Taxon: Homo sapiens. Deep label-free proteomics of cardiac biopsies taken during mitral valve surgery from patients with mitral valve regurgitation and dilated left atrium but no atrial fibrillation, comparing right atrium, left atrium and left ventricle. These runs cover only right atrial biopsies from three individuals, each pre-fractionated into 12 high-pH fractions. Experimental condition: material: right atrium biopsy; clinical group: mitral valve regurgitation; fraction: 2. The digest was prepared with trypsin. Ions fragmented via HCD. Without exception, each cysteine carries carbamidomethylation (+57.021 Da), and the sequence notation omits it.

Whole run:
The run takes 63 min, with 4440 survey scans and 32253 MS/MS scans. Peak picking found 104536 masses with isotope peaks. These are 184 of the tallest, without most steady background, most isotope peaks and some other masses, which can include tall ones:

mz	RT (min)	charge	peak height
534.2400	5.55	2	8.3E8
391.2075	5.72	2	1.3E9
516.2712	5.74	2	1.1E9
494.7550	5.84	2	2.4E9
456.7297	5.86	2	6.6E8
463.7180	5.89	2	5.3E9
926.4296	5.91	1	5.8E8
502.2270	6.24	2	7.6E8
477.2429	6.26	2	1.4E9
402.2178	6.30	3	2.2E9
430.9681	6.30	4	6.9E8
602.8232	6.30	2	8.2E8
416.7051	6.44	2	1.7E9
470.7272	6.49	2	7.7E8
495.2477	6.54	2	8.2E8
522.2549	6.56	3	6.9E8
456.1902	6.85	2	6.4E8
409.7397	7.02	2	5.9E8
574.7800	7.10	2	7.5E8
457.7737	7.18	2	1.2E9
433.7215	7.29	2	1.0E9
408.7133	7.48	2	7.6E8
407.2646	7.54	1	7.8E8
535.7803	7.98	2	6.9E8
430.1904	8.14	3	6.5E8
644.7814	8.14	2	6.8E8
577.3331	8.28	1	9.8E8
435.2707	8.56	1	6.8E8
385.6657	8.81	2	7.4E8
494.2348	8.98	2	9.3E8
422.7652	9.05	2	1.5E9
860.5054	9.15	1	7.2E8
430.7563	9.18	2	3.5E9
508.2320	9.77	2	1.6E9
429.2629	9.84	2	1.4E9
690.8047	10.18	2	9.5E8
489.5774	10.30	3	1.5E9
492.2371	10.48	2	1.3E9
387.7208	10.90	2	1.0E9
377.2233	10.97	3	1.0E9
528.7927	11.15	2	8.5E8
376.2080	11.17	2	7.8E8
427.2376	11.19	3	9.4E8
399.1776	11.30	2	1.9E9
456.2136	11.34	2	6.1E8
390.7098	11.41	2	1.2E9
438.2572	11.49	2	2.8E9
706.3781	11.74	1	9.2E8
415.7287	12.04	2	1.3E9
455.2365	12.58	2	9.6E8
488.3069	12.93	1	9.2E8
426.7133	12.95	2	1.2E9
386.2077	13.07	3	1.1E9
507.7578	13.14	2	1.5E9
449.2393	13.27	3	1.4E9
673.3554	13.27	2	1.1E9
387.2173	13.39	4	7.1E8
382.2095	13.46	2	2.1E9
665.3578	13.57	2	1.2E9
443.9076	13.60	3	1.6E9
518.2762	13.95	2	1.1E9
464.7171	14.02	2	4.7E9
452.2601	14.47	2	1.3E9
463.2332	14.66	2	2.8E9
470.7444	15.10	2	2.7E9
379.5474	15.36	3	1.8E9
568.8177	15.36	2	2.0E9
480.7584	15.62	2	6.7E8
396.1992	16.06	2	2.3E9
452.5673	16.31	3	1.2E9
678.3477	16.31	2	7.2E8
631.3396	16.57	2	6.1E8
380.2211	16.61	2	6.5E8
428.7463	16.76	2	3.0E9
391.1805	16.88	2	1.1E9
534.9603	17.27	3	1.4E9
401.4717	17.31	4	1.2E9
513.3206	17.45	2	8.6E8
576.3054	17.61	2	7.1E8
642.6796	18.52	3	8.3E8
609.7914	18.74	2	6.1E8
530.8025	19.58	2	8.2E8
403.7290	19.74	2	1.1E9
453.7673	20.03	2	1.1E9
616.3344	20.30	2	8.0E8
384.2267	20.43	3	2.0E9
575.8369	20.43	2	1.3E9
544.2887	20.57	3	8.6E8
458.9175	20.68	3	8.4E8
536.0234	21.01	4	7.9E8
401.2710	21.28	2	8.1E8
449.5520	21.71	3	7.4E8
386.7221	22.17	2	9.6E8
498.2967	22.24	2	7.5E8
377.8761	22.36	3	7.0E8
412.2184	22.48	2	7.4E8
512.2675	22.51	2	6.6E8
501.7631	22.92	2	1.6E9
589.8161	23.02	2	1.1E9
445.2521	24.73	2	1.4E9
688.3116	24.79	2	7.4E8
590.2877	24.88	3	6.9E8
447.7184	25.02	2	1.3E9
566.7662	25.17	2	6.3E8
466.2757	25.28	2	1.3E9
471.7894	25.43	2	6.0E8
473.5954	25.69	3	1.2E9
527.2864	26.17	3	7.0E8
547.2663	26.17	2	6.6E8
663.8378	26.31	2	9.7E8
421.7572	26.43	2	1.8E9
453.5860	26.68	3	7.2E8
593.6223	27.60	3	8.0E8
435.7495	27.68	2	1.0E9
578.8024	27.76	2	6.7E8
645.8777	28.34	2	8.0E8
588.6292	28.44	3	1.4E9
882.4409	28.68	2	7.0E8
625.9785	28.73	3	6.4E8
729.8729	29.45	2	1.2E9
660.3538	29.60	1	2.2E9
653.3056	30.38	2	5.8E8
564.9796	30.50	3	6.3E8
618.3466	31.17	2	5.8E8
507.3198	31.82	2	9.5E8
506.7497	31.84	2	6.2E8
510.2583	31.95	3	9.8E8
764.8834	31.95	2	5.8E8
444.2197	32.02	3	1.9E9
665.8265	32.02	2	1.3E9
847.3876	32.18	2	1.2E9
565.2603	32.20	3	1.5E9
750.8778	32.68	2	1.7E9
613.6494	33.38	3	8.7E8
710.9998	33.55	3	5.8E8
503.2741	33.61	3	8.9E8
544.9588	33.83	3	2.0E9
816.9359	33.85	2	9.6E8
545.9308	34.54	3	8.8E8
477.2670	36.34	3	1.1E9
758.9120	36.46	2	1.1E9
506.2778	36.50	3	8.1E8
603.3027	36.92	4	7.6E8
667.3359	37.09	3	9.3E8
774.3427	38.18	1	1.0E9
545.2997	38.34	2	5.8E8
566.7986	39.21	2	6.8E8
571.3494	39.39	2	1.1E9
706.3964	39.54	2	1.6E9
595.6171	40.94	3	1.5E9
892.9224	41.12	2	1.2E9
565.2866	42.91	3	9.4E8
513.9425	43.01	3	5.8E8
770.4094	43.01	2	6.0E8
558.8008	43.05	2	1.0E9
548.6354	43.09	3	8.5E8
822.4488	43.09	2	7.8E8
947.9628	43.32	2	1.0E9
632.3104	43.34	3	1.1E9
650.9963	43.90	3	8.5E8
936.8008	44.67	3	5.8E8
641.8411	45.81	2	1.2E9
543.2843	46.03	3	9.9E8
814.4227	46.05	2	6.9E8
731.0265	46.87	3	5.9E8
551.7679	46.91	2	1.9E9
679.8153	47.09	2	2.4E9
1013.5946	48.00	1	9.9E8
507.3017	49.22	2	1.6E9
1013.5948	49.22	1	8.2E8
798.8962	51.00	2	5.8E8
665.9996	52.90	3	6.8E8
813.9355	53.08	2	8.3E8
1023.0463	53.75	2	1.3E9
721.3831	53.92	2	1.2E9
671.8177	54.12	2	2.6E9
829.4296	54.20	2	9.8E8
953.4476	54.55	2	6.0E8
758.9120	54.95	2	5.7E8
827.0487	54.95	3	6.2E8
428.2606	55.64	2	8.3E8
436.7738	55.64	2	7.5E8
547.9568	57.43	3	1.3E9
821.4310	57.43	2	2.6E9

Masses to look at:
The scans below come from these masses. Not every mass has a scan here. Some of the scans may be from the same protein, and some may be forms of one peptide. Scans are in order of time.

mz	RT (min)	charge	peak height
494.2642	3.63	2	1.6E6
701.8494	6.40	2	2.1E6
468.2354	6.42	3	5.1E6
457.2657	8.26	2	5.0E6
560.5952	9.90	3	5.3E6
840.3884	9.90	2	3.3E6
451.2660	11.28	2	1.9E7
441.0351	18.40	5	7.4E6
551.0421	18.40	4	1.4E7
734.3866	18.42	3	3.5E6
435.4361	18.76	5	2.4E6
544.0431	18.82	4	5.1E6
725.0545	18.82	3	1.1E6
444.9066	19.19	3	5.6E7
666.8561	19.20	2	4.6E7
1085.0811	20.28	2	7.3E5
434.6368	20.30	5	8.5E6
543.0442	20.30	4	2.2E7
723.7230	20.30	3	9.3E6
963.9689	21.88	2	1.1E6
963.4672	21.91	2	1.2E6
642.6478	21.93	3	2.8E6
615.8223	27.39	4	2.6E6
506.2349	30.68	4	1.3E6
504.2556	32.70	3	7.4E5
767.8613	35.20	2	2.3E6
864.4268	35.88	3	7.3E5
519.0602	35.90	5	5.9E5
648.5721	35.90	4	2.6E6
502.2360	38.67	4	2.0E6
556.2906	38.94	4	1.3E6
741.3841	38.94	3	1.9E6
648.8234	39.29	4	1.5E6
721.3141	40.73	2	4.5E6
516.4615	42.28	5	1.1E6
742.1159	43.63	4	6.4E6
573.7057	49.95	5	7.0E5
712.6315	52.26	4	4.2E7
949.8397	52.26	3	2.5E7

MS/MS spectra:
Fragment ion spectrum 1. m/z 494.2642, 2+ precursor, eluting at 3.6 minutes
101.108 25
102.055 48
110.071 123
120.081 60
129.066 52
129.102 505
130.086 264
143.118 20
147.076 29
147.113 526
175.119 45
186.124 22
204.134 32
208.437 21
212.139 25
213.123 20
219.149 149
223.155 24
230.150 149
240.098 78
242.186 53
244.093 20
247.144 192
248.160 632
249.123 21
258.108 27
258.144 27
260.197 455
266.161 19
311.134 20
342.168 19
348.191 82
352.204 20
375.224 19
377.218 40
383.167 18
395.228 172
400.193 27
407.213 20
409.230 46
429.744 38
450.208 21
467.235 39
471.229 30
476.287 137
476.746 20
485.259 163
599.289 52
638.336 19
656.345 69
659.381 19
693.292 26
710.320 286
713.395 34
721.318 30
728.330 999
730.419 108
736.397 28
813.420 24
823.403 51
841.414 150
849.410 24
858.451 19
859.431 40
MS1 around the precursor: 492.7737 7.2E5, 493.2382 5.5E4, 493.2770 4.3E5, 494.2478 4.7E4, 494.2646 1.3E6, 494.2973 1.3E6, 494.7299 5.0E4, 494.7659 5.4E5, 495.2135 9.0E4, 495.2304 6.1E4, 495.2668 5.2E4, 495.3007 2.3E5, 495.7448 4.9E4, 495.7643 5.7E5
Candidate sequences:
1. EQARQDLK, probability 0.99
Protein: Kinesin-1 heavy chain (KIF5B, P33176)
What each peak is:
- 147.113: y1
- 260.197: y2
- 375.224: y3
- 659.381: y5
- 730.419: y6
- 429.744: y7^2
- 258.108: b2
- 728.330: b6
- 841.414: b7
- 129.102: y1-H2O
- 130.086: y1-NH3
- 242.186: y2-H2O
- 713.395: y6-NH3
- 240.098: b2-H2O
- 311.134: b3-H2O
- 467.235: b4-H2O
- 710.320: b6-H2O
- 823.403: b7-H2O
- 102.055: a1
- 813.420: a7
- 485.259: parent-H2O^2
- 244.093: int QD
- 400.193: int RQD
- 471.229: int ARQD
- 101.108: immonium K

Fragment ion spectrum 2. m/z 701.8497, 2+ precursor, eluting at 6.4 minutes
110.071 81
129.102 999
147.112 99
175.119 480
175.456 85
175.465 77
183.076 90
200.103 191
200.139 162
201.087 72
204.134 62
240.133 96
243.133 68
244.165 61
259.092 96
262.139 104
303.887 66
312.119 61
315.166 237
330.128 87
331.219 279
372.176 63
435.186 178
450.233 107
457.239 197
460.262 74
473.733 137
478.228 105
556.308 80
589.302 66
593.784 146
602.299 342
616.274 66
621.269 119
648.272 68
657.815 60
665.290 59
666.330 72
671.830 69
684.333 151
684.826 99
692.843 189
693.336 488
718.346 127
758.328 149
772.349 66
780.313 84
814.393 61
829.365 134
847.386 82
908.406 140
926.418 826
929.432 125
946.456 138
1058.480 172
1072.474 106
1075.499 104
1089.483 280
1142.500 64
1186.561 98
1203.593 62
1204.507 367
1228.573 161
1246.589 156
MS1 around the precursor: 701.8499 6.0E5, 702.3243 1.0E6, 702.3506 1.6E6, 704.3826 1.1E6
Candidate sequences:
1. AQKEVEEEERR, probability 0.99
Protein: LIM and calponin homology domains-containing protein 1 (LIMCH1, Q9UPQ0)
What each peak is:
- 175.119: y1
- 331.219: y2
- 460.262: y3
- 589.302: y4
- 718.346: y5
- 847.386: y6
- 946.456: y7
- 473.733: y7^2
- 1075.499: y8
- 1203.593: y9
- 602.299: y9^2
- 666.330: y10^2
- 200.103: b2
- 457.239: b4
- 556.308: b5
- 814.393: b7
- 1072.474: b9
- 1228.573: b10
- 929.432: y7-NH3
- 1058.480: y8-NH3
- 1186.561: y9-NH3
- 593.784: y9-NH3^2
- 657.815: y10-NH3^2
- 183.076: b2-NH3
- 692.843: parent-H2O^2
- 693.336: parent-NH3^2
- 259.092: int EE
Likely interfering peptide: AKDYPAHTEEDK (2+), giving y1 147.112, b2 200.139, y2 262.139, b3 315.166, b4 478.228, y5 621.269, y6 758.328, y7 829.365, y8 926.418, y9 1089.483, y10 1204.507

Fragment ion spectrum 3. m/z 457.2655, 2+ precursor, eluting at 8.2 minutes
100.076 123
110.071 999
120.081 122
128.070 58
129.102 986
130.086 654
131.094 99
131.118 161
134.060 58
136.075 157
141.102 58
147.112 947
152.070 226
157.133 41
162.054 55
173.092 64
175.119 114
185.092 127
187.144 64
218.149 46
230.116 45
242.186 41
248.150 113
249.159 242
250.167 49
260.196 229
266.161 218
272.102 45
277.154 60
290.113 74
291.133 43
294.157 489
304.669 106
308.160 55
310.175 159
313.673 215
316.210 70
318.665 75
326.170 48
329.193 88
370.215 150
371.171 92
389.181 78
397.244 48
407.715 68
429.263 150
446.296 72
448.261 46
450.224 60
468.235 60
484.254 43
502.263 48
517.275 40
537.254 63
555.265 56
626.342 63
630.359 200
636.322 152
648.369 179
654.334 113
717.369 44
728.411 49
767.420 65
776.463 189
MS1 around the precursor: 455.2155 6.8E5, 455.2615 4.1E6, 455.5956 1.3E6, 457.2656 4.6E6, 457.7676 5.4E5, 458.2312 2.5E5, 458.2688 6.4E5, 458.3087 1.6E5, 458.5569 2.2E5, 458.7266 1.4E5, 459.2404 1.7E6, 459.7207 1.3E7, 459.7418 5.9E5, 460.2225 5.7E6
Candidate sequences:
1. HKW[Oxidation]SVLK, probability 0.90
Protein: Cytochrome c1, heme protein, mitochondrial (CYC1, P08574)
What each peak is:
- 147.112: y1
- 260.196: y2
- 446.296: y4
- 648.369: y5
- 776.463: y6
- 266.161: b2
- 468.235: b3
- 555.265: b4
- 654.334: b5
- 767.420: b6
- 129.102: y1-H2O
- 130.086: y1-NH3
- 242.186: y2-H2O
- 630.359: y5-H2O
- 248.150: b2-H2O
- 450.224: b3-H2O
- 537.254: b4-H2O
- 636.322: b5-H2O
- 318.665: b5-H2O^2
- 626.342: a5
- 448.261: parent-H2O^2
- 272.102: int W[Oxidation]S-H2O
- 290.113: int W[Oxidation]S
- 371.171: int W[Oxidation]SV-H2O
- 389.181: int W[Oxidation]SV
- 502.263: int W[Oxidation]SVL
- 517.275: int KW[Oxidation]SV
- 110.071: immonium H

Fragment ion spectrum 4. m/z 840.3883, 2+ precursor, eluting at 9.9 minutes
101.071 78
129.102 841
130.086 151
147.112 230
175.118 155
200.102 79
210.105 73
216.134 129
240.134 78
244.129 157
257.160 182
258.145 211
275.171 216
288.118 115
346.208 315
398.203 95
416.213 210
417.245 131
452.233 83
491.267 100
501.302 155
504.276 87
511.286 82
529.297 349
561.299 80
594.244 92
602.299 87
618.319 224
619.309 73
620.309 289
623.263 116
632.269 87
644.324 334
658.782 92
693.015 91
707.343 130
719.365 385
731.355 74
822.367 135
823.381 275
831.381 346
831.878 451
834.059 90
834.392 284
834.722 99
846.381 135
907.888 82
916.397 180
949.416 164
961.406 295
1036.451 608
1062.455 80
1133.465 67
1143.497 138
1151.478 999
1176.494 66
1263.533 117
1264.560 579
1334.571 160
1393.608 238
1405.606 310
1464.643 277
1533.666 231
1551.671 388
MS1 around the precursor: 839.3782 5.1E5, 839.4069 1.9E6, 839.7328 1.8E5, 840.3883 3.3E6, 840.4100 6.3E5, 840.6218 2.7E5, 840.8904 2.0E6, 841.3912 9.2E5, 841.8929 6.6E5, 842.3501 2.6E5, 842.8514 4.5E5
Candidate sequences:
1. KSAEIDSDDTGGSAAQK, probability 0.99
Protein: Kinesin-1 heavy chain (KIF5B, P33176)
What each peak is:
- 147.112: y1
- 275.171: y2
- 346.208: y3
- 417.245: y4
- 504.276: y5
- 561.299: y6
- 618.319: y7
- 719.365: y8
- 834.392: y9
- 949.416: y10
- 1036.451: y11
- 1151.478: y12
- 1264.560: y13
- 1393.608: y14
- 1464.643: y15
- 1551.671: y16
- 216.134: b2
- 416.213: b4
- 529.297: b5
- 644.324: b6
- 731.355: b7
- 846.381: b8
- 961.406: b9
- 1062.455: b10
- 1176.494: b12
- 1263.533: b13
- 632.269: b13^2
- 1334.571: b14
- 1405.606: b15
- 1533.666: b16
- 129.102: y1-H2O
- 130.086: y1-NH3
- 257.160: y2-H2O
- 258.145: y2-NH3
- 1133.465: y12-H2O
- 398.203: b4-H2O
- 511.286: b5-H2O
- 623.263: b13-H2O^2
- 658.782: b14-H2O^2
- 501.302: a5
- 831.381: parent-H2O^2
- 831.878: parent-NH3^2
- 200.102: int AQ
- 288.118: int SAE
- 101.071: immonium Q

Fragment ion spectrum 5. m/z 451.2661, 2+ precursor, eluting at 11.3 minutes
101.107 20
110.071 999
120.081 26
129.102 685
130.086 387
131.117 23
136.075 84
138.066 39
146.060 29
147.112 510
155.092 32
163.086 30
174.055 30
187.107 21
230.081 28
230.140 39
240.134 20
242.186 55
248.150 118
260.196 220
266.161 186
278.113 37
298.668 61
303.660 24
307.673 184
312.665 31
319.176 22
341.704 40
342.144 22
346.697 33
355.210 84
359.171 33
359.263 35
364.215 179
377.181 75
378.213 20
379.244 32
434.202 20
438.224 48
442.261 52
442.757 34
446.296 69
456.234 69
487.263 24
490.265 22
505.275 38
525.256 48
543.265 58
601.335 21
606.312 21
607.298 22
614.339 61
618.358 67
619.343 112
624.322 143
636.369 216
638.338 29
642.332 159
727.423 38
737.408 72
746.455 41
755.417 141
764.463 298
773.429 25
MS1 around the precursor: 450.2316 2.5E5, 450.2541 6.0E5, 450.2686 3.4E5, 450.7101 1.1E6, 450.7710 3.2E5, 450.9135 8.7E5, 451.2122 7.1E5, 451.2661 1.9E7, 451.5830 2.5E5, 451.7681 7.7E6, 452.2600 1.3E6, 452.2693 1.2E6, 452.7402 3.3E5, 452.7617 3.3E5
Compared with scan 3, the neutral mass is about 12.00 Da lighter. Shared peaks include scan 3's b2, y1, y2 and y4. Moved by the same mass: that scan's b3 to 456.234, b4 to 543.265, b5 to 642.332, b6 to 755.417, y5 to 636.369.
Candidate sequences:
1. HKW[Trp->Kynurenin]SVLK, probability 0.90
Protein: Cytochrome c1, heme protein, mitochondrial (CYC1, P08574)
What each peak is:
- 147.112: y1
- 260.196: y2
- 359.263: y3
- 446.296: y4
- 636.369: y5
- 764.463: y6
- 266.161: b2
- 456.234: b3
- 543.265: b4
- 642.332: b5
- 755.417: b6
- 378.213: b6^2
- 129.102: y1-H2O
- 130.086: y1-NH3
- 242.186: y2-H2O
- 618.358: y5-H2O
- 619.343: y5-NH3
- 746.455: y6-H2O
- 248.150: b2-H2O
- 438.224: b3-H2O
- 525.256: b4-H2O
- 624.322: b5-H2O
- 312.665: b5-H2O^2
- 737.408: b6-H2O
- 614.339: a5
- 727.423: a6
- 442.261: parent-H2O^2
- 187.107: int SV
- 278.113: int W[Trp->Kynurenin]S
- 319.176: int KW[Trp->Kynurenin]
- 359.171: int W[Trp->Kynurenin]SV-H2O
- 377.181: int W[Trp->Kynurenin]SV
- 490.265: int W[Trp->Kynurenin]SVL
- 505.275: int KW[Trp->Kynurenin]SV
- 101.107: immonium K
- 110.071: immonium H

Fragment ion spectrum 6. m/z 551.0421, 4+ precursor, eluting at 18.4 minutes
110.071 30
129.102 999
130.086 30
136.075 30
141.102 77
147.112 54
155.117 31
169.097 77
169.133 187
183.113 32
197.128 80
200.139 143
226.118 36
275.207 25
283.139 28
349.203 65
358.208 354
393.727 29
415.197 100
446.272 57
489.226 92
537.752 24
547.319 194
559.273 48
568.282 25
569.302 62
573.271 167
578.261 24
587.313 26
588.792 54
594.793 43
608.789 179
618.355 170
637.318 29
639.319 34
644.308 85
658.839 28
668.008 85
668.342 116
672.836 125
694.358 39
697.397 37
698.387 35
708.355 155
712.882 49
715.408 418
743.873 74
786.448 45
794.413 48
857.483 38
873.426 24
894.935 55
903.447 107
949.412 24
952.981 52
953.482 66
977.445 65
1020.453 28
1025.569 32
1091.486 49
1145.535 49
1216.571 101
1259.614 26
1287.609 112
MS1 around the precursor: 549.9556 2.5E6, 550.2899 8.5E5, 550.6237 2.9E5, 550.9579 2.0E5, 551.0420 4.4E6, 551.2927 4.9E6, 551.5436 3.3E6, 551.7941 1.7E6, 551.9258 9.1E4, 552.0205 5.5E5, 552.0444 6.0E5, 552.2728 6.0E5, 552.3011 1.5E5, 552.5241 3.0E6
Candidate sequences:
1. AKPVW[Dioxidation]YAGRDPAAAPATGNKK, probability 0.90
Protein: 2-oxoglutarate dehydrogenase complex component E1 (OGDH, Q02218)
What each peak is:
- 147.112: y1
- 275.207: y2
- 446.272: y4
- 547.319: y5
- 183.113: y5^3
- 618.355: y6
- 715.408: y7
- 358.208: y7^2
- 786.448: y8
- 393.727: y8^2
- 857.483: y9
- 1025.569: y11
- 712.882: y15^2
- 794.413: y16^2
- 903.447: y17^2
- 952.981: y18^2
- 668.008: y19^3
- 200.139: b2
- 588.792: b10^2
- 637.318: b11^2
- 672.836: b12^2
- 708.355: b13^2
- 743.873: b14^2
- 129.102: y1-H2O
- 130.086: y1-NH3
- 697.397: y7-H2O
- 698.387: y7-NH3
- 349.203: y7-H2O^2
- 894.935: y17-NH3^2
- 141.102: int PA-CO
- 169.097: int PA
- 169.133: int PV-CO
- 197.128: int PV
- 415.197: int PVW[Dioxidation]
- 569.302: int PATGNK
- 578.261: int PVW[Dioxidation]Y
- 136.075: immonium Y
- 668.342: y19^3 13C
- 953.482: y18^2 13C

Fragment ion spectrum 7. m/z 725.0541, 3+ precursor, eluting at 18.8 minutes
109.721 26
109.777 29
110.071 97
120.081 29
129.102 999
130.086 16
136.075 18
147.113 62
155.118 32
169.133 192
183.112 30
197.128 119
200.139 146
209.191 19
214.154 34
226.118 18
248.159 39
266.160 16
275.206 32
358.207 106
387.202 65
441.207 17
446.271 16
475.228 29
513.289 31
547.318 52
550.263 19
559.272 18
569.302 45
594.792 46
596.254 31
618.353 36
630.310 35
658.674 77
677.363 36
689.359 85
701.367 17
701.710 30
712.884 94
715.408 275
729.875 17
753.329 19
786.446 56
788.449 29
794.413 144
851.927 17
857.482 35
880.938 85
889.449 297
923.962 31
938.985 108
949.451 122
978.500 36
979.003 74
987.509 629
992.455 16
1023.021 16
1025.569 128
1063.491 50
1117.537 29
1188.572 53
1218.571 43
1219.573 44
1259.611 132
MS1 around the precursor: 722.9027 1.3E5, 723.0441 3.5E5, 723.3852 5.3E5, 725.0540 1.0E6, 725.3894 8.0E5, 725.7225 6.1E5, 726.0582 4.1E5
Relative to scan 6, the neutral mass is about 28.00 Da lighter. Shared peaks include that scan's y6, y7, y7^2, y8, y9, y11, y15^2 and y16^2. Moved by the same mass, divided by the ion's charge: that scan's b14^2 to 729.875, y17^2 to 889.449, y18^2 to 938.985, y19^3 to 658.674.
Candidate sequences:
1. AKPVW[Trp->Kynurenin]YAGRDPAAAPATGNKK, probability 0.90
Protein: 2-oxoglutarate dehydrogenase complex component E1 (OGDH, Q02218)
What each peak is:
- 147.113: y1
- 275.206: y2
- 446.271: y4
- 547.318: y5
- 618.353: y6
- 715.408: y7
- 358.207: y7^2
- 786.446: y8
- 857.482: y9
- 1025.569: y11
- 513.289: y11^2
- 677.363: y14^2
- 712.884: y15^2
- 794.413: y16^2
- 889.449: y17^2
- 938.985: y18^2
- 987.509: y19^2
- 658.674: y19^3
- 200.139: b2
- 729.875: b14^2
- 129.102: y1-H2O
- 130.086: y1-NH3
- 880.938: y17-NH3^2
- 978.500: y19-H2O^2
- 979.003: y19-NH3^2
- 183.112: b2-NH3
- 569.302: b5-NH3
- 169.133: int PV-CO
- 197.128: int PV
- 387.202: int PVW[Trp->Kynurenin]
- 441.207: int PATGN
- 550.263: int PVW[Trp->Kynurenin]Y
- 136.075: immonium Y

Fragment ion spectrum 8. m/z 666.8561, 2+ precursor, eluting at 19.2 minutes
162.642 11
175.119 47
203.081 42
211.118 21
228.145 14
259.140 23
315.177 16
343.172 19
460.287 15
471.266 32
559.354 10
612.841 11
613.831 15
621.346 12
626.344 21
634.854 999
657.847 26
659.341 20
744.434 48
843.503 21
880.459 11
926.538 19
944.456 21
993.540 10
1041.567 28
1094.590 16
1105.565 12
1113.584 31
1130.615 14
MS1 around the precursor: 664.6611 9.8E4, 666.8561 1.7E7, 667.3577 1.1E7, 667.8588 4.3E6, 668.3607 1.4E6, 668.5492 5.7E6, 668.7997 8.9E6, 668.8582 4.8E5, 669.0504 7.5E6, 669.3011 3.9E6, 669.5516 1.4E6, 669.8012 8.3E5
Candidate sequences:
1. ARDM[Oxidation]VGQVAITR, probability 0.99
Protein: 2-oxoglutarate dehydrogenase complex component E1 (OGDH, Q02218)
What each peak is:
- 175.119: y1
- 460.287: y4
- 559.354: y5
- 744.434: y7
- 843.503: y8
- 1105.565: y10
- 228.145: b2
- 343.172: b3
- 944.456: b9
- 259.140: y2-NH3
- 926.538: y9-CH4SO
- 1041.567: y10-CH4SO
- 211.118: b2-NH3
- 880.459: b9-CH4SO
- 993.540: b10-CH4SO
- 1094.590: b11-CH4SO
- 315.177: a3
- 634.854: parent-CH4SO^2
- 657.847: parent-H2O^2

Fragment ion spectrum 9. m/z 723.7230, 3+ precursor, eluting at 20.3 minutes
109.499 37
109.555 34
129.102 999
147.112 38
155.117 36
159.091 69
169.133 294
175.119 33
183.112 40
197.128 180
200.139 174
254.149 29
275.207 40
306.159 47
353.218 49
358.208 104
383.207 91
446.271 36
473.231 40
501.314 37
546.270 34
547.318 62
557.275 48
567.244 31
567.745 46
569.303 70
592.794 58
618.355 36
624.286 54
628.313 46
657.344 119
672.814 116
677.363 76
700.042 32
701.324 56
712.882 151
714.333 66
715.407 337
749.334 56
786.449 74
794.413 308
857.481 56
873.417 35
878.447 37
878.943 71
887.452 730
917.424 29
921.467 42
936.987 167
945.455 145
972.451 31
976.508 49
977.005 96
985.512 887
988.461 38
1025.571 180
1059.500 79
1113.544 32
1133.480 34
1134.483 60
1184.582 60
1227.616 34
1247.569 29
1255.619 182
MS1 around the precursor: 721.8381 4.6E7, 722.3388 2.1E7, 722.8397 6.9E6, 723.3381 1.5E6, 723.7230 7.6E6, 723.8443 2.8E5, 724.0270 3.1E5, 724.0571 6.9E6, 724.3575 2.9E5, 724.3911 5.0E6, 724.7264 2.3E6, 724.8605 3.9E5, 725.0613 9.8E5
Relative to scan 7, the neutral mass is about 3.99 Da lighter. The peaks in common include that scan's y7, y7^2, y8, y9, y11, y14^2, y15^2 and y16^2. Moved by the same mass, divided by the ion's charge: scan 7's y17^2 to 887.452, y18^2 to 936.987, y19^2 to 985.512, y19^3 to 657.344.
Candidate sequences:
1. AKPVWYAGRDPAAAPATGNKK, probability 0.99
Protein: 2-oxoglutarate dehydrogenase complex component E1 (OGDH, Q02218)
What each peak is:
- 147.112: y1
- 275.207: y2
- 446.271: y4
- 547.318: y5
- 618.355: y6
- 715.407: y7
- 358.208: y7^2
- 786.449: y8
- 857.481: y9
- 1025.571: y11
- 677.363: y14^2
- 712.882: y15^2
- 794.413: y16^2
- 887.452: y17^2
- 936.987: y18^2
- 985.512: y19^2
- 657.344: y19^3
- 700.042: y20^3
- 200.139: b2
- 129.102: y1-H2O
- 878.447: y17-H2O^2
- 878.943: y17-NH3^2
- 976.508: y19-H2O^2
- 977.005: y19-NH3^2
- 183.112: b2-NH3
- 169.133: int PV-CO
- 197.128: int PV
- 383.207: int PVW
- 546.270: int PVWY
- 569.303: int PATGNK
- 159.091: immonium W

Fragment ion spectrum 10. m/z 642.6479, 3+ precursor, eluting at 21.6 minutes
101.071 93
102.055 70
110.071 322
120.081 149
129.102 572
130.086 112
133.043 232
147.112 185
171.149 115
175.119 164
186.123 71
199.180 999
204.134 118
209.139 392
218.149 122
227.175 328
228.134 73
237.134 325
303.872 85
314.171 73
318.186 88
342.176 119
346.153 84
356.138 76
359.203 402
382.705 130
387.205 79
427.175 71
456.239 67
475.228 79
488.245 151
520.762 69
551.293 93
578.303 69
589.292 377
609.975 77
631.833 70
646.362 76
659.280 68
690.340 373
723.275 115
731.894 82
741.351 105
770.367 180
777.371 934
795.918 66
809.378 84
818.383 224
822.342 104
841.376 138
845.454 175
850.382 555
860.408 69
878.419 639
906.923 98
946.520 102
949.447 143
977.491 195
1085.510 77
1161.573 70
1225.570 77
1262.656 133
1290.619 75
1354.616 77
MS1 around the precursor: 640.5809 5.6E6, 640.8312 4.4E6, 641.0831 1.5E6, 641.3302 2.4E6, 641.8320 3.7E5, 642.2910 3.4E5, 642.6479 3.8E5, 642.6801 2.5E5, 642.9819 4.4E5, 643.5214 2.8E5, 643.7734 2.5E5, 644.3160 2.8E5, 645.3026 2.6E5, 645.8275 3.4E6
Candidate sequences:
1. LLCGKETM[Oxidation]VTSTTEPSR, probability 0.99
Protein: Glucosidase 2 subunit beta (PRKCSH, P14314)
What each peak is:
- 175.119: y1
- 359.203: y3
- 488.245: y4
- 589.292: y5
- 690.340: y6
- 777.371: y7
- 878.419: y8
- 977.491: y9
- 1225.570: y11
- 1354.616: y12
- 770.367: y14^2
- 850.382: y15^2
- 906.923: y16^2
- 227.175: b2
- 387.205: b3
- 949.447: b8
- 475.228: b8^2
- 342.176: y3-NH3
- 860.408: y8-H2O
- 1161.573: y11-CH4SO
- 1290.619: y12-CH4SO
- 818.383: y15-CH4SO^2
- 841.376: y15-H2O^2
- 199.180: a2
- 186.123: int GK
- 346.153: int CGK
- 102.055: immonium E
- 133.043: immonium C(cam)

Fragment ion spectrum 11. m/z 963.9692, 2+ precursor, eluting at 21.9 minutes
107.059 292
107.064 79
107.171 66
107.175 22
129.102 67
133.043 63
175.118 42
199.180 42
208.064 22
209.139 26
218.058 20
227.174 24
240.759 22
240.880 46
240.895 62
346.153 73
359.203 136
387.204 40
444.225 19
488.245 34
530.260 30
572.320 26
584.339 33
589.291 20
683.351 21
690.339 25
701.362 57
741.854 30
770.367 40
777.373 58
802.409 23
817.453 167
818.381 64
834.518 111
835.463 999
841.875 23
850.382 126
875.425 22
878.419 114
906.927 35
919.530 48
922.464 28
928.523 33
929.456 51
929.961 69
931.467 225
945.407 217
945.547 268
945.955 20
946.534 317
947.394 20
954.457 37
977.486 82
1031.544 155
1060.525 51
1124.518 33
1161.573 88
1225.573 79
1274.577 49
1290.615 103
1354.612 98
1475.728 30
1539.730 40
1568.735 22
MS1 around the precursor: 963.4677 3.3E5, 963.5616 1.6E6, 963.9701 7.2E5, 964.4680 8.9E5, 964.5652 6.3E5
Candidate sequences:
1. LLCGKETM[Oxidation]VTSTTEPSR as its M+1 isotope, probability 0.99
Protein: Glucosidase 2 subunit beta (PRKCSH, P14314)
What each peak is:
- 175.118: y1
- 359.203: y3
- 488.245: y4
- 589.291: y5
- 690.339: y6
- 777.373: y7
- 878.419: y8
- 977.486: y9
- 1124.518: y10
- 1225.573: y11
- 1354.612: y12
- 741.854: y13^2
- 1539.730: y14
- 770.367: y14^2
- 850.382: y15^2
- 906.927: y16^2
- 227.174: b2
- 387.204: b3
- 444.225: b4
- 572.320: b5
- 701.362: b6
- 802.409: b7
- 1060.525: y10-CH4SO
- 1161.573: y11-CH4SO
- 1290.615: y12-CH4SO
- 1475.728: y14-CH4SO
- 818.381: y15-CH4SO^2
- 841.875: y15-NH3^2
- 683.351: b6-H2O
- 199.180: a2
- 931.467: parent-CH4SO^2
- 954.457: parent-H2O^2
- 346.153: int CGK
- 133.043: immonium C(cam)

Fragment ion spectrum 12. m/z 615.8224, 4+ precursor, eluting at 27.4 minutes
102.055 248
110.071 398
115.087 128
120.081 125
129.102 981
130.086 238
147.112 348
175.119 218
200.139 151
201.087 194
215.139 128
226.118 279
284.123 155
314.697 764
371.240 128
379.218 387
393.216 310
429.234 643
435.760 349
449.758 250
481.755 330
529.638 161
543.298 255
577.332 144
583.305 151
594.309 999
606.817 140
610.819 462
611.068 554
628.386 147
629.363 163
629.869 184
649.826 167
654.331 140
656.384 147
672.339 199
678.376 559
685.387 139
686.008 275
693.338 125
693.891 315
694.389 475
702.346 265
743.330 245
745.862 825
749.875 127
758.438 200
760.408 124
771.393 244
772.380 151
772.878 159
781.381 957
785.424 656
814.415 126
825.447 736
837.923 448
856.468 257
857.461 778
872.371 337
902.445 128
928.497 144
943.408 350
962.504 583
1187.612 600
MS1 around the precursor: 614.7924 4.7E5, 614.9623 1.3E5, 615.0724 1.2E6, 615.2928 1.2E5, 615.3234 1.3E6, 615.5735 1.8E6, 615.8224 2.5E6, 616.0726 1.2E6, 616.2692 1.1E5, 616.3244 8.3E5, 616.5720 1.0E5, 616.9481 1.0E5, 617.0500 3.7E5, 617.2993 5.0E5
Candidate sequences:
1. SRKGNIELASSEPQHFTTTVTR as its M+1 isotope, probability 0.99
Protein: LIM and calponin homology domains-containing protein 1 (LIMCH1, Q9UPQ0)
What each peak is:
- 175.119: y1
- 577.332: y5
- 678.376: y6
- 825.447: y7
- 962.504: y8
- 481.755: y8^2
- 1187.612: y10
- 594.309: y10^2
- 702.346: y12^2
- 745.862: y13^2
- 781.381: y14^2
- 837.923: y15^2
- 902.445: y16^2
- 543.298: b5
- 656.384: b6
- 785.424: b7
- 393.216: b7^2
- 449.758: b8^2
- 649.826: y11-H2O^2
- 693.338: y12-H2O^2
- 772.380: y14-H2O^2
- 628.386: a6
- 611.068: parent-H2O^4
- 226.118: int PQ
- 102.055: immonium E
- 110.071: immonium H
- 120.081: immonium F
- 772.878: y14-H2O^2 13C

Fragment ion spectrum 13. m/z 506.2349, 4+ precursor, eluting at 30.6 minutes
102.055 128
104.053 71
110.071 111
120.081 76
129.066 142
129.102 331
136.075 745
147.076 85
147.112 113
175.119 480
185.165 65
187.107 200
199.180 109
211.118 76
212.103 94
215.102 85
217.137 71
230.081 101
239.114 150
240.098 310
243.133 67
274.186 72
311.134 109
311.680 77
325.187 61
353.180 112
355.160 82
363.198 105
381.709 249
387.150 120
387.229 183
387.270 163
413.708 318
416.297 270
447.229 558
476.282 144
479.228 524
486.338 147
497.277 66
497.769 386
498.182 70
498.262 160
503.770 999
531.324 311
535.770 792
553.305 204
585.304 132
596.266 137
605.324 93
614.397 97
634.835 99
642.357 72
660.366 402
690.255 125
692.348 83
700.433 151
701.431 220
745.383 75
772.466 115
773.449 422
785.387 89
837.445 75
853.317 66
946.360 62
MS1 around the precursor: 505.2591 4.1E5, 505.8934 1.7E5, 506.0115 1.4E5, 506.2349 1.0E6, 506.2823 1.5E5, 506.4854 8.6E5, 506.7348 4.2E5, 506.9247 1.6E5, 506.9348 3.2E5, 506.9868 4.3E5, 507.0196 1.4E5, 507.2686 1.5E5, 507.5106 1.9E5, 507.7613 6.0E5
Candidate sequences:
1. SSEN[Deamidated]GVDYVIMGM[Oxidation]PHRGR, probability 0.80
Protein: 2-oxoglutarate dehydrogenase complex component E1 (OGDH, Q02218), if the peptide is right
What each peak is:
- 175.119: y1
- 311.680: y5^2
- 413.708: y7^2
- 479.228: y8^2
- 535.770: y9^2
- 585.304: y10^2
- 690.255: b7
- 853.317: b8
- 605.324: y5-NH3
- 381.709: y7-CH4SO^2
- 447.229: y8-CH4SO^2
- 503.770: y9-CH4SO^2
- 553.305: y10-CH4SO^2
- 147.076: a2
- 387.150: int N[Deamidated]GVD
- 102.055: immonium E
- 104.053: immonium M
- 110.071: immonium H
- 136.075: immonium Y

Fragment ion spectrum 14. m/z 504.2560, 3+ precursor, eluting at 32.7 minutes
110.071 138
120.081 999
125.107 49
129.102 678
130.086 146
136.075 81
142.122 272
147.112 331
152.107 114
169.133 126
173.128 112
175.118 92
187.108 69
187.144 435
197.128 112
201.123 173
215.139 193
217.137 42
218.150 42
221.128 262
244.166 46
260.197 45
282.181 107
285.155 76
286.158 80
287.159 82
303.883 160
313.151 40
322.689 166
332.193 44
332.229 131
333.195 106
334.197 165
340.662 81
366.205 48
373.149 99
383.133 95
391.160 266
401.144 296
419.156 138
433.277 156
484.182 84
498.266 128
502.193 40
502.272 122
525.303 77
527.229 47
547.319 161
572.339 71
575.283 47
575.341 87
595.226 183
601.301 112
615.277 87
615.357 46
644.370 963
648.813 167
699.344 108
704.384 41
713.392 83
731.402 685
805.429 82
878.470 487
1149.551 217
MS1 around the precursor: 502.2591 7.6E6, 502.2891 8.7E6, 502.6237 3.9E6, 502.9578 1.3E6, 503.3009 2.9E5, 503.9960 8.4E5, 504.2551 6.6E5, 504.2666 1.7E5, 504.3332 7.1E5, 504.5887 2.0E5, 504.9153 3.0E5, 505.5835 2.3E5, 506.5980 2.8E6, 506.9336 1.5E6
Candidate sequences:
1. LTFD[Dehydrated]SSFSPNTGKK, probability 0.70
2. LTFDS[Dehydrated]SFSPNTGKK, probability 0.10
3. LTFDSS[Dehydrated]FSPNTGKK, probability 0.10
Protein: Non-selective voltage-gated ion channel VDAC1 (VDAC1, P21796)
What each peak is (first sequence):
- 147.112: y1
- 332.229: y3
- 433.277: y4
- 547.319: y5
- 644.370: y6
- 322.689: y6^2
- 731.402: y7
- 366.205: y7^2
- 878.470: y8
- 1149.551: y11
- 575.283: y11^2
- 648.813: y12^2
- 215.139: b2
- 129.102: y1-H2O
- 130.086: y1-NH3
- 713.392: y7-H2O
- 197.128: b2-H2O
- 615.277: b6-H2O
- 187.144: a2
- 313.151: int PNT
- 419.156: int FD[Dehydrated]SS
- 498.266: int PNTGK
- 120.081: immonium F

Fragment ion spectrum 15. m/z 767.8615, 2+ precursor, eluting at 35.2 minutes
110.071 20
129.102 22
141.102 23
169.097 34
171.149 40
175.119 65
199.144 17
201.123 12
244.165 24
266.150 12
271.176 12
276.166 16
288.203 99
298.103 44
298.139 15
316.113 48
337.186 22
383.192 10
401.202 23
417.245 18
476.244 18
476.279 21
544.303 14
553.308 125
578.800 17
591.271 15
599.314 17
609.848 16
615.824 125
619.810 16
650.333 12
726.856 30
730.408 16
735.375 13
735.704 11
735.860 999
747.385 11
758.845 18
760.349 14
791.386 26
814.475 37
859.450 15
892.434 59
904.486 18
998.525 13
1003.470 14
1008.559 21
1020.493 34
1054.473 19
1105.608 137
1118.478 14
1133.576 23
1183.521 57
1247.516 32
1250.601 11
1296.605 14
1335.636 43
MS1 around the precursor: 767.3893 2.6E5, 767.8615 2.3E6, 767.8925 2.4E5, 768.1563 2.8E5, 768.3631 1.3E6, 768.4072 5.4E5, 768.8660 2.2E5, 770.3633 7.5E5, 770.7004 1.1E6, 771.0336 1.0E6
Candidate sequences:
1. [Acetyl]-M[Oxidation]DSQRELAEELR, probability 0.99
Protein: Kelch-like protein 41 (KLHL41, O60662)
What each peak is:
- 175.119: y1
- 288.203: y2
- 417.245: y3
- 730.408: y6
- 859.450: y7
- 615.824: y10^2
- 1118.478: b9
- 1247.516: b10
- 271.176: y2-NH3
- 599.314: y5-H2O
- 998.525: y8-NH3
- 1054.473: b9-CH4SO
- 1183.521: b10-CH4SO
- 1296.605: b11-CH4SO
- 735.860: parent-CH4SO^2

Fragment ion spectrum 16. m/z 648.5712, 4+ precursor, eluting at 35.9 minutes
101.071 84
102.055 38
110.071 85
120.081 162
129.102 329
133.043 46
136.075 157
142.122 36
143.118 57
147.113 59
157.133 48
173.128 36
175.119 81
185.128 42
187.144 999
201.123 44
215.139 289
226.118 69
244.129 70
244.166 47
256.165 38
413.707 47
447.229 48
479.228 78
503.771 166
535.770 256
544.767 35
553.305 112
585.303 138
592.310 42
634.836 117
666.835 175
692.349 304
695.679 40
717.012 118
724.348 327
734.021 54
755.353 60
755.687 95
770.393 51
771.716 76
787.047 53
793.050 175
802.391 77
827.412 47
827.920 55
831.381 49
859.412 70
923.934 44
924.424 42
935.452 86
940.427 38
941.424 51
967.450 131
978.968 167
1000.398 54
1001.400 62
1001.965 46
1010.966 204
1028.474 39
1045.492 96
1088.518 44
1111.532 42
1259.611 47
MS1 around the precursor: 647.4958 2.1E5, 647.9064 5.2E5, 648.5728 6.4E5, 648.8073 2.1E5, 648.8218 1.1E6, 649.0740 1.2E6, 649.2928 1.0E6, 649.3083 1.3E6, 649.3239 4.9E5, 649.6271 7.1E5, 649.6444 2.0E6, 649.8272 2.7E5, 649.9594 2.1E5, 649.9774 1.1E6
Candidate sequences:
1. TIIDKSSENGVDYVIMGM[Oxidation]PHRGR, probability 0.90
2. TIIDKSSENGVDYVIM[Oxidation]GMPHRGR, probability 0.05
Protein: 2-oxoglutarate dehydrogenase complex component E1 (OGDH, Q02218)
What each peak is (first sequence):
- 175.119: y1
- 413.707: y7^2
- 479.228: y8^2
- 535.770: y9^2
- 585.303: y10^2
- 666.835: y11^2
- 724.348: y12^2
- 802.391: y14^2
- 859.412: y15^2
- 923.934: y16^2
- 967.450: y17^2
- 1010.966: y18^2
- 717.012: y19^3
- 755.353: y20^3
- 793.050: y21^3
- 215.139: b2
- 1259.611: b12
- 940.427: y8-NH3
- 447.229: y8-CH4SO^2
- 503.771: y9-CH4SO^2
- 553.305: y10-CH4SO^2
- 634.836: y11-CH4SO^2
- 692.349: y12-CH4SO^2
- 770.393: y14-CH4SO^2
- 827.412: y15-CH4SO^2
- 935.452: y17-CH4SO^2
- 978.968: y18-CH4SO^2
- 1001.965: y18-H2O^2
- 187.144: a2
- 244.129: int DK
- 102.055: immonium E
- 110.071: immonium H
- 136.075: immonium Y
- 755.687: y20^3 13C
- 827.920: y15-CH4SO^2 13C

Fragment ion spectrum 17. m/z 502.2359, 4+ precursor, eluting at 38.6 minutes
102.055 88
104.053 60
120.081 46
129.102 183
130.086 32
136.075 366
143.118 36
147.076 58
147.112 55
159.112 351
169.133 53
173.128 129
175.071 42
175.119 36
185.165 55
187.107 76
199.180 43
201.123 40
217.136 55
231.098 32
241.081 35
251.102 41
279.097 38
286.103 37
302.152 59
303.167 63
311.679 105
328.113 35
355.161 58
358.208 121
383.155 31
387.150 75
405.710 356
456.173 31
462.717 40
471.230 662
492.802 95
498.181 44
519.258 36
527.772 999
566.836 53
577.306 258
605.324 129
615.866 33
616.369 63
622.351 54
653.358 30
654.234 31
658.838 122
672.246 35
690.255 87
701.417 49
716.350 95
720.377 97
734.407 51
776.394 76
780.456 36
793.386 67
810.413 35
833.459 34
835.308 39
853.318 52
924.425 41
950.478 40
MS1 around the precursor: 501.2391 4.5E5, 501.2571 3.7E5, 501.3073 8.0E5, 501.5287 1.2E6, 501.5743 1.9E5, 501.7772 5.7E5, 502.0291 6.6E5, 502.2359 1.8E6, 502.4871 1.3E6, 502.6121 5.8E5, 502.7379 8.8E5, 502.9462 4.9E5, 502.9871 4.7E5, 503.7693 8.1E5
Candidate sequences:
1. SSEN[Deamidated]GVDYVIMGMPHRGR, probability 0.95
Protein: 2-oxoglutarate dehydrogenase complex component E1 (OGDH, Q02218)
What each peak is:
- 175.119: y1
- 130.086: y3^3
- 622.351: y5
- 311.679: y5^2
- 810.413: y7
- 405.710: y7^2
- 471.230: y8^2
- 527.772: y9^2
- 577.306: y10^2
- 658.838: y11^2
- 716.350: y12^2
- 175.071: b2
- 690.255: b7
- 853.318: b8
- 605.324: y5-NH3
- 303.167: y5-NH3^2
- 793.386: y7-NH3
- 924.425: y8-NH3
- 462.717: y8-NH3^2
- 519.258: y9-NH3^2
- 286.103: b3-H2O
- 672.246: b7-H2O
- 835.308: b8-H2O
- 147.076: a2
- 251.102: int DY-CO
- 279.097: int DY
- 302.152: int IMG
- 387.150: int N[Deamidated]GVD
- 102.055: immonium E
- 104.053: immonium M
- 136.075: immonium Y

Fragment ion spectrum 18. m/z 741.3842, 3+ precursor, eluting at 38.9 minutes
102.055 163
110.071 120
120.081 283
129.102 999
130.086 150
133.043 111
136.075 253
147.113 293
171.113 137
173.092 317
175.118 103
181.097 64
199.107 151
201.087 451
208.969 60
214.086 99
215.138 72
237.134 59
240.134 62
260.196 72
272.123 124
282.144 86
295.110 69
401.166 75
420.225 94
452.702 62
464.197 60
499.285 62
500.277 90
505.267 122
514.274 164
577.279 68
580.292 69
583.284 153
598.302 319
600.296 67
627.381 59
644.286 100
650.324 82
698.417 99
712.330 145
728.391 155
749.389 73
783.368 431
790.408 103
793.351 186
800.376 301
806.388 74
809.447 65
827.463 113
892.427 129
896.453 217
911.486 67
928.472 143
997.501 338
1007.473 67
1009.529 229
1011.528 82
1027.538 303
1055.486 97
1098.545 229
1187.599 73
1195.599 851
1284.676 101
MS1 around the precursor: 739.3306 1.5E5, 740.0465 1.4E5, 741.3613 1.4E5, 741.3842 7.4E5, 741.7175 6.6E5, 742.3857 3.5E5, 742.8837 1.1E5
Candidate sequences:
1. AEAEKDGVKVPTTLAEYCIK, probability 0.99
Protein: Ubiquitin-conjugating enzyme E2 R2 (UBE2R2, Q712K3)
What each peak is:
- 147.113: y1
- 260.196: y2
- 420.225: y3
- 583.284: y4
- 712.330: y5
- 783.368: y6
- 896.453: y7
- 997.501: y8
- 1098.545: y9
- 1195.599: y10
- 598.302: y10^2
- 911.486: y16^2
- 1011.528: y18^2
- 201.087: b2
- 272.123: b3
- 401.166: b4
- 644.286: b6
- 800.376: b8
- 928.472: b9
- 1027.538: b10
- 514.274: b10^2
- 129.102: y1-H2O
- 130.086: y1-NH3
- 1009.529: b10-H2O
- 505.267: b10-H2O^2
- 173.092: a2
- 171.113: int PT-CO
- 181.097: int PT-H2O
- 199.107: int PT
- 215.138: int TL
- 102.055: immonium E
- 133.043: immonium C(cam)
- 136.075: immonium Y
Likely interfering peptide: VHTPSGAVEECYVSELDSDK (3+), giving b2 237.134, y4 464.197, y5 577.279, b7 650.324, b8 749.389, y7 793.351, y8 892.427, b10 1007.473, y9 1055.486

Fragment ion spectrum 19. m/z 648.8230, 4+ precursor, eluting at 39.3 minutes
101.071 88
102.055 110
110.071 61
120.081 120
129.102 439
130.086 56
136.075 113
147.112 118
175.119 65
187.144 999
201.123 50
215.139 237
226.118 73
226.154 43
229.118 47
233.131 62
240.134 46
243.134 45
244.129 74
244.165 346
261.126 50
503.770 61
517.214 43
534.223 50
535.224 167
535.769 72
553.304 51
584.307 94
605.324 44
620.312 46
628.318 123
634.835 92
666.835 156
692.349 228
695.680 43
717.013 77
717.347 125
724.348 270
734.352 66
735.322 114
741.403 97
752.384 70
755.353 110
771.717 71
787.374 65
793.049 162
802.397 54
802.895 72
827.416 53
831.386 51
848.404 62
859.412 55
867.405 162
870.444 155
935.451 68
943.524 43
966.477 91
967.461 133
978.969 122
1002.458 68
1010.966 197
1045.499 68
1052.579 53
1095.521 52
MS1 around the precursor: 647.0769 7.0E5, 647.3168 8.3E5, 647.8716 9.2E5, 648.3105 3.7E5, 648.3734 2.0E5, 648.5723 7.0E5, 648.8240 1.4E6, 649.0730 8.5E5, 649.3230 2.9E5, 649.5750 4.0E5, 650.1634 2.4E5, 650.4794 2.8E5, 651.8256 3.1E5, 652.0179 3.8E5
Candidate sequences:
1. TIIDKSSENGVDYVIM[Oxidation]GMPHRGR as its M+1 isotope, probability 0.60
2. TIIDKSSENGVDYVIMGM[Oxidation]PHRGR as its M+1 isotope, probability 0.35
Protein: 2-oxoglutarate dehydrogenase complex component E1 (OGDH, Q02218)
What each peak is (first sequence):
- 175.119: y1
- 130.086: y3^3
- 535.769: y9^2
- 666.835: y11^2
- 724.348: y12^2
- 802.397: y14^2
- 859.412: y15^2
- 967.461: y17^2
- 1010.966: y18^2
- 717.013: y19^3
- 755.353: y20^3
- 793.049: y21^3
- 215.139: b2
- 787.374: b21^3
- 605.324: y5-NH3
- 503.770: y9-CH4SO^2
- 634.835: y11-CH4SO^2
- 692.349: y12-CH4SO^2
- 827.416: y15-CH4SO^2
- 935.451: y17-CH4SO^2
- 978.969: y18-CH4SO^2
- 1002.458: y18-NH3^2
- 187.144: a2
- 201.123: int ID-CO
- 229.118: int ID
- 233.131: int IM[Oxidation]-CO
- 244.129: int DK
- 261.126: int IM[Oxidation]
- 102.055: immonium E
- 110.071: immonium H
- 136.075: immonium Y
- 717.347: y19^3 13C
- 802.895: y14^2 13C

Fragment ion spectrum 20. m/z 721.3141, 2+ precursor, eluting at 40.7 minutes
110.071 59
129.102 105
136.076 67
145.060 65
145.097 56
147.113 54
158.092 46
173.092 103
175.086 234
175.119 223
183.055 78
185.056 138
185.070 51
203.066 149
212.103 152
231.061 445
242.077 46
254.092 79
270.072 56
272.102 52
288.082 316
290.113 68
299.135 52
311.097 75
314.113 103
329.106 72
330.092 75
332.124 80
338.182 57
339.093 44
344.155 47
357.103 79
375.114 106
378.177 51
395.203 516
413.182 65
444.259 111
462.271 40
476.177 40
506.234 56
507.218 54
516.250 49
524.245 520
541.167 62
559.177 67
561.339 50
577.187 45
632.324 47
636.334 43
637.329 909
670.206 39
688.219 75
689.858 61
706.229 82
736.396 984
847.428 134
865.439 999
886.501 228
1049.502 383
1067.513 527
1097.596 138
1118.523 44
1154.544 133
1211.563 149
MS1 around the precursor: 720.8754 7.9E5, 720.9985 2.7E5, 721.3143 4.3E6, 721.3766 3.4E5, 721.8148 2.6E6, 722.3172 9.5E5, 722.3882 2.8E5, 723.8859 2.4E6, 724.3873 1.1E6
Candidate sequences:
1. DDGSW[Oxidation]EVIEGYR, probability 0.90
Protein: Glutamate dehydrogenase 1, mitochondrial (GLUD1, P00367) (or a close relative)
What each peak is:
- 175.119: y1
- 338.182: y2
- 395.203: y3
- 524.245: y4
- 637.329: y5
- 736.396: y6
- 865.439: y7
- 1067.513: y8
- 1154.544: y9
- 1211.563: y10
- 231.061: b2
- 288.082: b3
- 375.114: b4
- 577.187: b5
- 706.229: b6
- 158.092: y1-NH3
- 378.177: y3-NH3
- 506.234: y4-H2O
- 507.218: y4-NH3
- 847.428: y7-H2O
- 1049.502: y8-H2O
- 270.072: b3-H2O
- 357.103: b4-H2O
- 559.177: b5-H2O
- 688.219: b6-H2O
- 203.066: a2
- 145.060: int GS
- 272.102: int SW[Oxidation]-H2O
- 290.113: int SW[Oxidation]
- 314.113: int W[Oxidation]E-H2O
- 332.124: int W[Oxidation]E
- 476.177: int GSW[Oxidation]E
- 136.076: immonium Y

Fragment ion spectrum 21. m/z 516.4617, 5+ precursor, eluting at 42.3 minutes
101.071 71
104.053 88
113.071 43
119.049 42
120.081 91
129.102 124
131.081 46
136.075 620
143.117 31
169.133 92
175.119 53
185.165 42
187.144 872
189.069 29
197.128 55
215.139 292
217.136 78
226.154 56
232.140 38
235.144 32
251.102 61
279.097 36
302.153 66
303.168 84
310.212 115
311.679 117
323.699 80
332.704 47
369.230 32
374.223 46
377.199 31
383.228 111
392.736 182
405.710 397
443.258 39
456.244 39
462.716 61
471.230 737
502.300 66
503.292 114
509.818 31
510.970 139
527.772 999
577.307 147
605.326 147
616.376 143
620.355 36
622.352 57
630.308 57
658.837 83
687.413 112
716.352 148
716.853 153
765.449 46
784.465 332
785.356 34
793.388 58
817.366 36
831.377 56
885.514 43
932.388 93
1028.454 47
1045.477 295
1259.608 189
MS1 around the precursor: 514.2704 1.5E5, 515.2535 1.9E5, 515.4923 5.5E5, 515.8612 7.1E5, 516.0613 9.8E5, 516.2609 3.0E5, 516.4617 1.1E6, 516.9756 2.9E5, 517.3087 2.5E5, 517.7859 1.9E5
Candidate sequences:
1. TIIDKSSENGVDYVIMGMPHRGR as its M+3 isotope, probability 0.98
Protein: 2-oxoglutarate dehydrogenase complex component E1 (OGDH, Q02218)
What each peak is:
- 175.119: y1
- 232.140: y2
- 622.352: y5
- 311.679: y5^2
- 377.199: y6^2
- 405.710: y7^2
- 471.230: y8^2
- 527.772: y9^2
- 577.307: y10^2
- 658.837: y11^2
- 716.352: y12^2
- 215.139: b2
- 1259.608: b12
- 630.308: b12^2
- 605.326: y5-NH3
- 303.168: y5-NH3^2
- 793.388: y7-NH3
- 462.716: y8-NH3^2
- 197.128: b2-H2O
- 310.212: b3-H2O
- 187.144: a2
- 189.069: int MG
- 251.102: int DY-CO
- 279.097: int DY
- 302.153: int IMG
- 104.053: immonium M
- 136.075: immonium Y
- 716.853: y12^2 13C

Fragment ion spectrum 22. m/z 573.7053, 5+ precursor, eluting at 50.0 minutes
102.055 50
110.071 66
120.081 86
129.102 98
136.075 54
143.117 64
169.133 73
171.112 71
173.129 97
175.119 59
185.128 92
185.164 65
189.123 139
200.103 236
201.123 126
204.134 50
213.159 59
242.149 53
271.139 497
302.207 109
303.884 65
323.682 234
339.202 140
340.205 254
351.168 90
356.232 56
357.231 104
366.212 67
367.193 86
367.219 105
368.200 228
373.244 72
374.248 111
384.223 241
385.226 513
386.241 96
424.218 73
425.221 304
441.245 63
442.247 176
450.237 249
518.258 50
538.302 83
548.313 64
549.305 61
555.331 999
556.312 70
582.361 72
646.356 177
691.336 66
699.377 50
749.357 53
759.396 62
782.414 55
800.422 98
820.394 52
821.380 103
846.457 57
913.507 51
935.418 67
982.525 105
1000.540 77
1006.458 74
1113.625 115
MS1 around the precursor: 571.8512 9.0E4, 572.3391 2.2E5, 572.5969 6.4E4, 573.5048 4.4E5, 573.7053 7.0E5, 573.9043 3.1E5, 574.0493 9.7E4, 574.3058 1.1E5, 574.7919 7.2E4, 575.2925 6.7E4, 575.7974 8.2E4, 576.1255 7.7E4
Candidate sequences:
1. VTDRNITLSLVANPSHLEAADPVVM[Oxidation]GK as its M+1 isotope, probability 0.90
Protein: 2-oxoglutarate dehydrogenase complex component E1 (OGDH, Q02218)
What each peak is:
- 204.134: y2
- 351.168: y3
- 450.237: y4
- 549.305: y5
- 646.356: y6
- 323.682: y6^2
- 201.123: b2
- 699.377: b6
- 800.422: b7
- 913.507: b8
- 1000.540: b9
- 1113.625: b10
- 129.102: y1-H2O
- 386.241: y4-CH4SO
- 582.361: y6-CH4SO
- 782.414: b7-H2O
- 982.525: b9-H2O
- 548.313: b10-H2O^2
- 173.129: a2
- 102.055: immonium E
- 110.071: immonium H

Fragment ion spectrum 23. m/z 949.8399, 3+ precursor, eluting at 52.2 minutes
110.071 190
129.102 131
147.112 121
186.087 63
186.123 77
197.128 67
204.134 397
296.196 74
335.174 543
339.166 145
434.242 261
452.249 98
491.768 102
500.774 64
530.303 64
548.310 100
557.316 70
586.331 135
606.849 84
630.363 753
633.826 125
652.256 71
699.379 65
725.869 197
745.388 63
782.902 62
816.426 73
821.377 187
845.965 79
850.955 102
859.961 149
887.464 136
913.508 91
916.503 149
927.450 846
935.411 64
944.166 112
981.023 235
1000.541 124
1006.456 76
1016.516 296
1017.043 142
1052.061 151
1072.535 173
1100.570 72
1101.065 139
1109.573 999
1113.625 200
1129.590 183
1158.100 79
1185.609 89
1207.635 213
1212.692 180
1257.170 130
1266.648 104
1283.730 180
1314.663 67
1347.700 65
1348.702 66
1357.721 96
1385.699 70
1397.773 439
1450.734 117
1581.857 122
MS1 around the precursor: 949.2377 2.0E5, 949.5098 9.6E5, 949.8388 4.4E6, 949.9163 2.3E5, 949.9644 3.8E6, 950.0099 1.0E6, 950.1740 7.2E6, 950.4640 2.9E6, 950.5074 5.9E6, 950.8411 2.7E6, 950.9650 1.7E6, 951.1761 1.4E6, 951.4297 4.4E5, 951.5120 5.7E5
Candidate sequences:
1. VTDRNITLSLVANPSHLEAADPVVMGK, probability 0.99
Protein: 2-oxoglutarate dehydrogenase complex component E1 (OGDH, Q02218)
What each peak is:
- 147.112: y1
- 204.134: y2
- 335.174: y3
- 434.242: y4
- 630.363: y6
- 745.388: y7
- 816.426: y8
- 887.464: y9
- 1129.590: y11
- 1266.648: y12
- 633.826: y12^2
- 1450.734: y14
- 725.869: y14^2
- 699.379: b6
- 913.508: b8
- 1000.541: b9
- 500.774: b9^2
- 1113.625: b10
- 557.316: b10^2
- 1212.692: b11
- 606.849: b11^2
- 1283.730: b12
- 1397.773: b13
- 1581.857: b15
- 859.961: b16^2
- 916.503: b17^2
- 981.023: b18^2
- 1052.061: b20^2
- 1109.573: b21^2
- 1158.100: b22^2
- 1207.635: b23^2
- 1257.170: b24^2
- 129.102: y1-H2O
- 186.123: y2-H2O
- 491.768: b9-H2O^2
- 548.310: b10-H2O^2
- 850.955: b16-H2O^2
- 1100.570: b21-H2O^2
- 1101.065: b21-NH3^2
- 944.166: parent-NH3^3
- 186.087: int AN
- 197.128: int PV
- 296.196: int PVV
- 110.071: immonium H

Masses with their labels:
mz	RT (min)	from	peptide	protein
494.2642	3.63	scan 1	EQARQDLK	KIF5B
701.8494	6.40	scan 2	AQKEVEEEERR	LIMCH1
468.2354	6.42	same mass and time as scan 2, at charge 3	AQKEVEEEERR	LIMCH1
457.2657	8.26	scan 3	HKW[Oxidation]SVLK	CYC1
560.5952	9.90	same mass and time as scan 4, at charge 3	KSAEIDSDDTGGSAAQK	KIF5B
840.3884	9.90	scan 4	KSAEIDSDDTGGSAAQK	KIF5B
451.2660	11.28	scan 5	HKW[Trp->Kynurenin]SVLK	CYC1
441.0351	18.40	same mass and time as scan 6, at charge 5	AKPVW[Dioxidation]YAGRDPAAAPATGNKK	OGDH
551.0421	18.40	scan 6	AKPVW[Dioxidation]YAGRDPAAAPATGNKK	OGDH
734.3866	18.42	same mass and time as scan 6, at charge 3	AKPVW[Dioxidation]YAGRDPAAAPATGNKK	OGDH
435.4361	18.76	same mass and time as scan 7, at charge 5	AKPVW[Trp->Kynurenin]YAGRDPAAAPATGNKK	OGDH
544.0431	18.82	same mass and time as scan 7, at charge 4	AKPVW[Trp->Kynurenin]YAGRDPAAAPATGNKK	OGDH
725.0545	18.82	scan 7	AKPVW[Trp->Kynurenin]YAGRDPAAAPATGNKK	OGDH
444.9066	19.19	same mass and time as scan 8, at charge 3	ARDM[Oxidation]VGQVAITR	OGDH
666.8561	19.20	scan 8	ARDM[Oxidation]VGQVAITR	OGDH
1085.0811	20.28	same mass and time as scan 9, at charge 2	AKPVWYAGRDPAAAPATGNKK	OGDH
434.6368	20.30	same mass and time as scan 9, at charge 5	AKPVWYAGRDPAAAPATGNKK	OGDH
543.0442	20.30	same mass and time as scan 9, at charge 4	AKPVWYAGRDPAAAPATGNKK	OGDH
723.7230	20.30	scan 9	AKPVWYAGRDPAAAPATGNKK	OGDH
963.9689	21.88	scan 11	LLCGKETM[Oxidation]VTSTTEPSR as its M+1 isotope	PRKCSH
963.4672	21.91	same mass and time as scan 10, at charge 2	LLCGKETM[Oxidation]VTSTTEPSR	PRKCSH
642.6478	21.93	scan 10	LLCGKETM[Oxidation]VTSTTEPSR	PRKCSH
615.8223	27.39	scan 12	SRKGNIELASSEPQHFTTTVTR as its M+1 isotope	LIMCH1
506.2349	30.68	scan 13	SSEN[Deamidated]GVDYVIMGM[Oxidation]PHRGR (uncertain)	OGDH, if the peptide is right
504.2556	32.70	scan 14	LTFD[Dehydrated]SSFSPNTGKK (site uncertain)	VDAC1
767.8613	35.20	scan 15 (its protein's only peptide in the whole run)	[Acetyl]-M[Oxidation]DSQRELAEELR	KLHL41 (rests on one peptide)
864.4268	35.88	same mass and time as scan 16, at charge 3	TIIDKSSENGVDYVIMGM[Oxidation]PHRGR (site uncertain)	OGDH
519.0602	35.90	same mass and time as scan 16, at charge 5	TIIDKSSENGVDYVIMGM[Oxidation]PHRGR (site uncertain)	OGDH
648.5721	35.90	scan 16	TIIDKSSENGVDYVIMGM[Oxidation]PHRGR (site uncertain)	OGDH
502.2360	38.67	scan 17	SSEN[Deamidated]GVDYVIMGMPHRGR	OGDH
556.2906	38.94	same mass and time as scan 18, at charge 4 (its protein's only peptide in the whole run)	AEAEKDGVKVPTTLAEYCIK	UBE2R2 (rests on one peptide)
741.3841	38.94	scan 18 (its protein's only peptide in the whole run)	AEAEKDGVKVPTTLAEYCIK	UBE2R2 (rests on one peptide)
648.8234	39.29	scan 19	TIIDKSSENGVDYVIM[Oxidation]GMPHRGR as its M+1 isotope (site uncertain)	OGDH
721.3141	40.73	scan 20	DDGSW[Oxidation]EVIEGYR	GLUD1 (or a close relative)
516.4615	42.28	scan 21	TIIDKSSENGVDYVIMGMPHRGR as its M+3 isotope	OGDH
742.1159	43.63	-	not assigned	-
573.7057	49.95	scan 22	VTDRNITLSLVANPSHLEAADPVVM[Oxidation]GK as its M+1 isotope	OGDH
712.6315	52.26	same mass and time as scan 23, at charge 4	VTDRNITLSLVANPSHLEAADPVVMGK	OGDH
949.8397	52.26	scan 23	VTDRNITLSLVANPSHLEAADPVVMGK	OGDH

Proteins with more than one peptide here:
- Scans 1 and 4: 2 peptides of Kinesin-1 heavy chain (KIF5B, P33176). These scans cover residues 776-783 and 813-829 of its 963 residues.
- Scans 2 and 12: 2 peptides of LIM and calponin homology domains-containing protein 1 (LIMCH1, Q9UPQ0). These scans cover residues 647-668 and 806-816 of its 1083 residues.
- Scans 6, 7, 8, 9, 16, 17, 19, 21, 22 and 23: 5 peptides of 2-oxoglutarate dehydrogenase complex component E1 (OGDH, Q02218). These scans cover residues 292-314, 361-387, 918-929 and 980-1000 of its 1023 residues. Scan 13 may belong here too.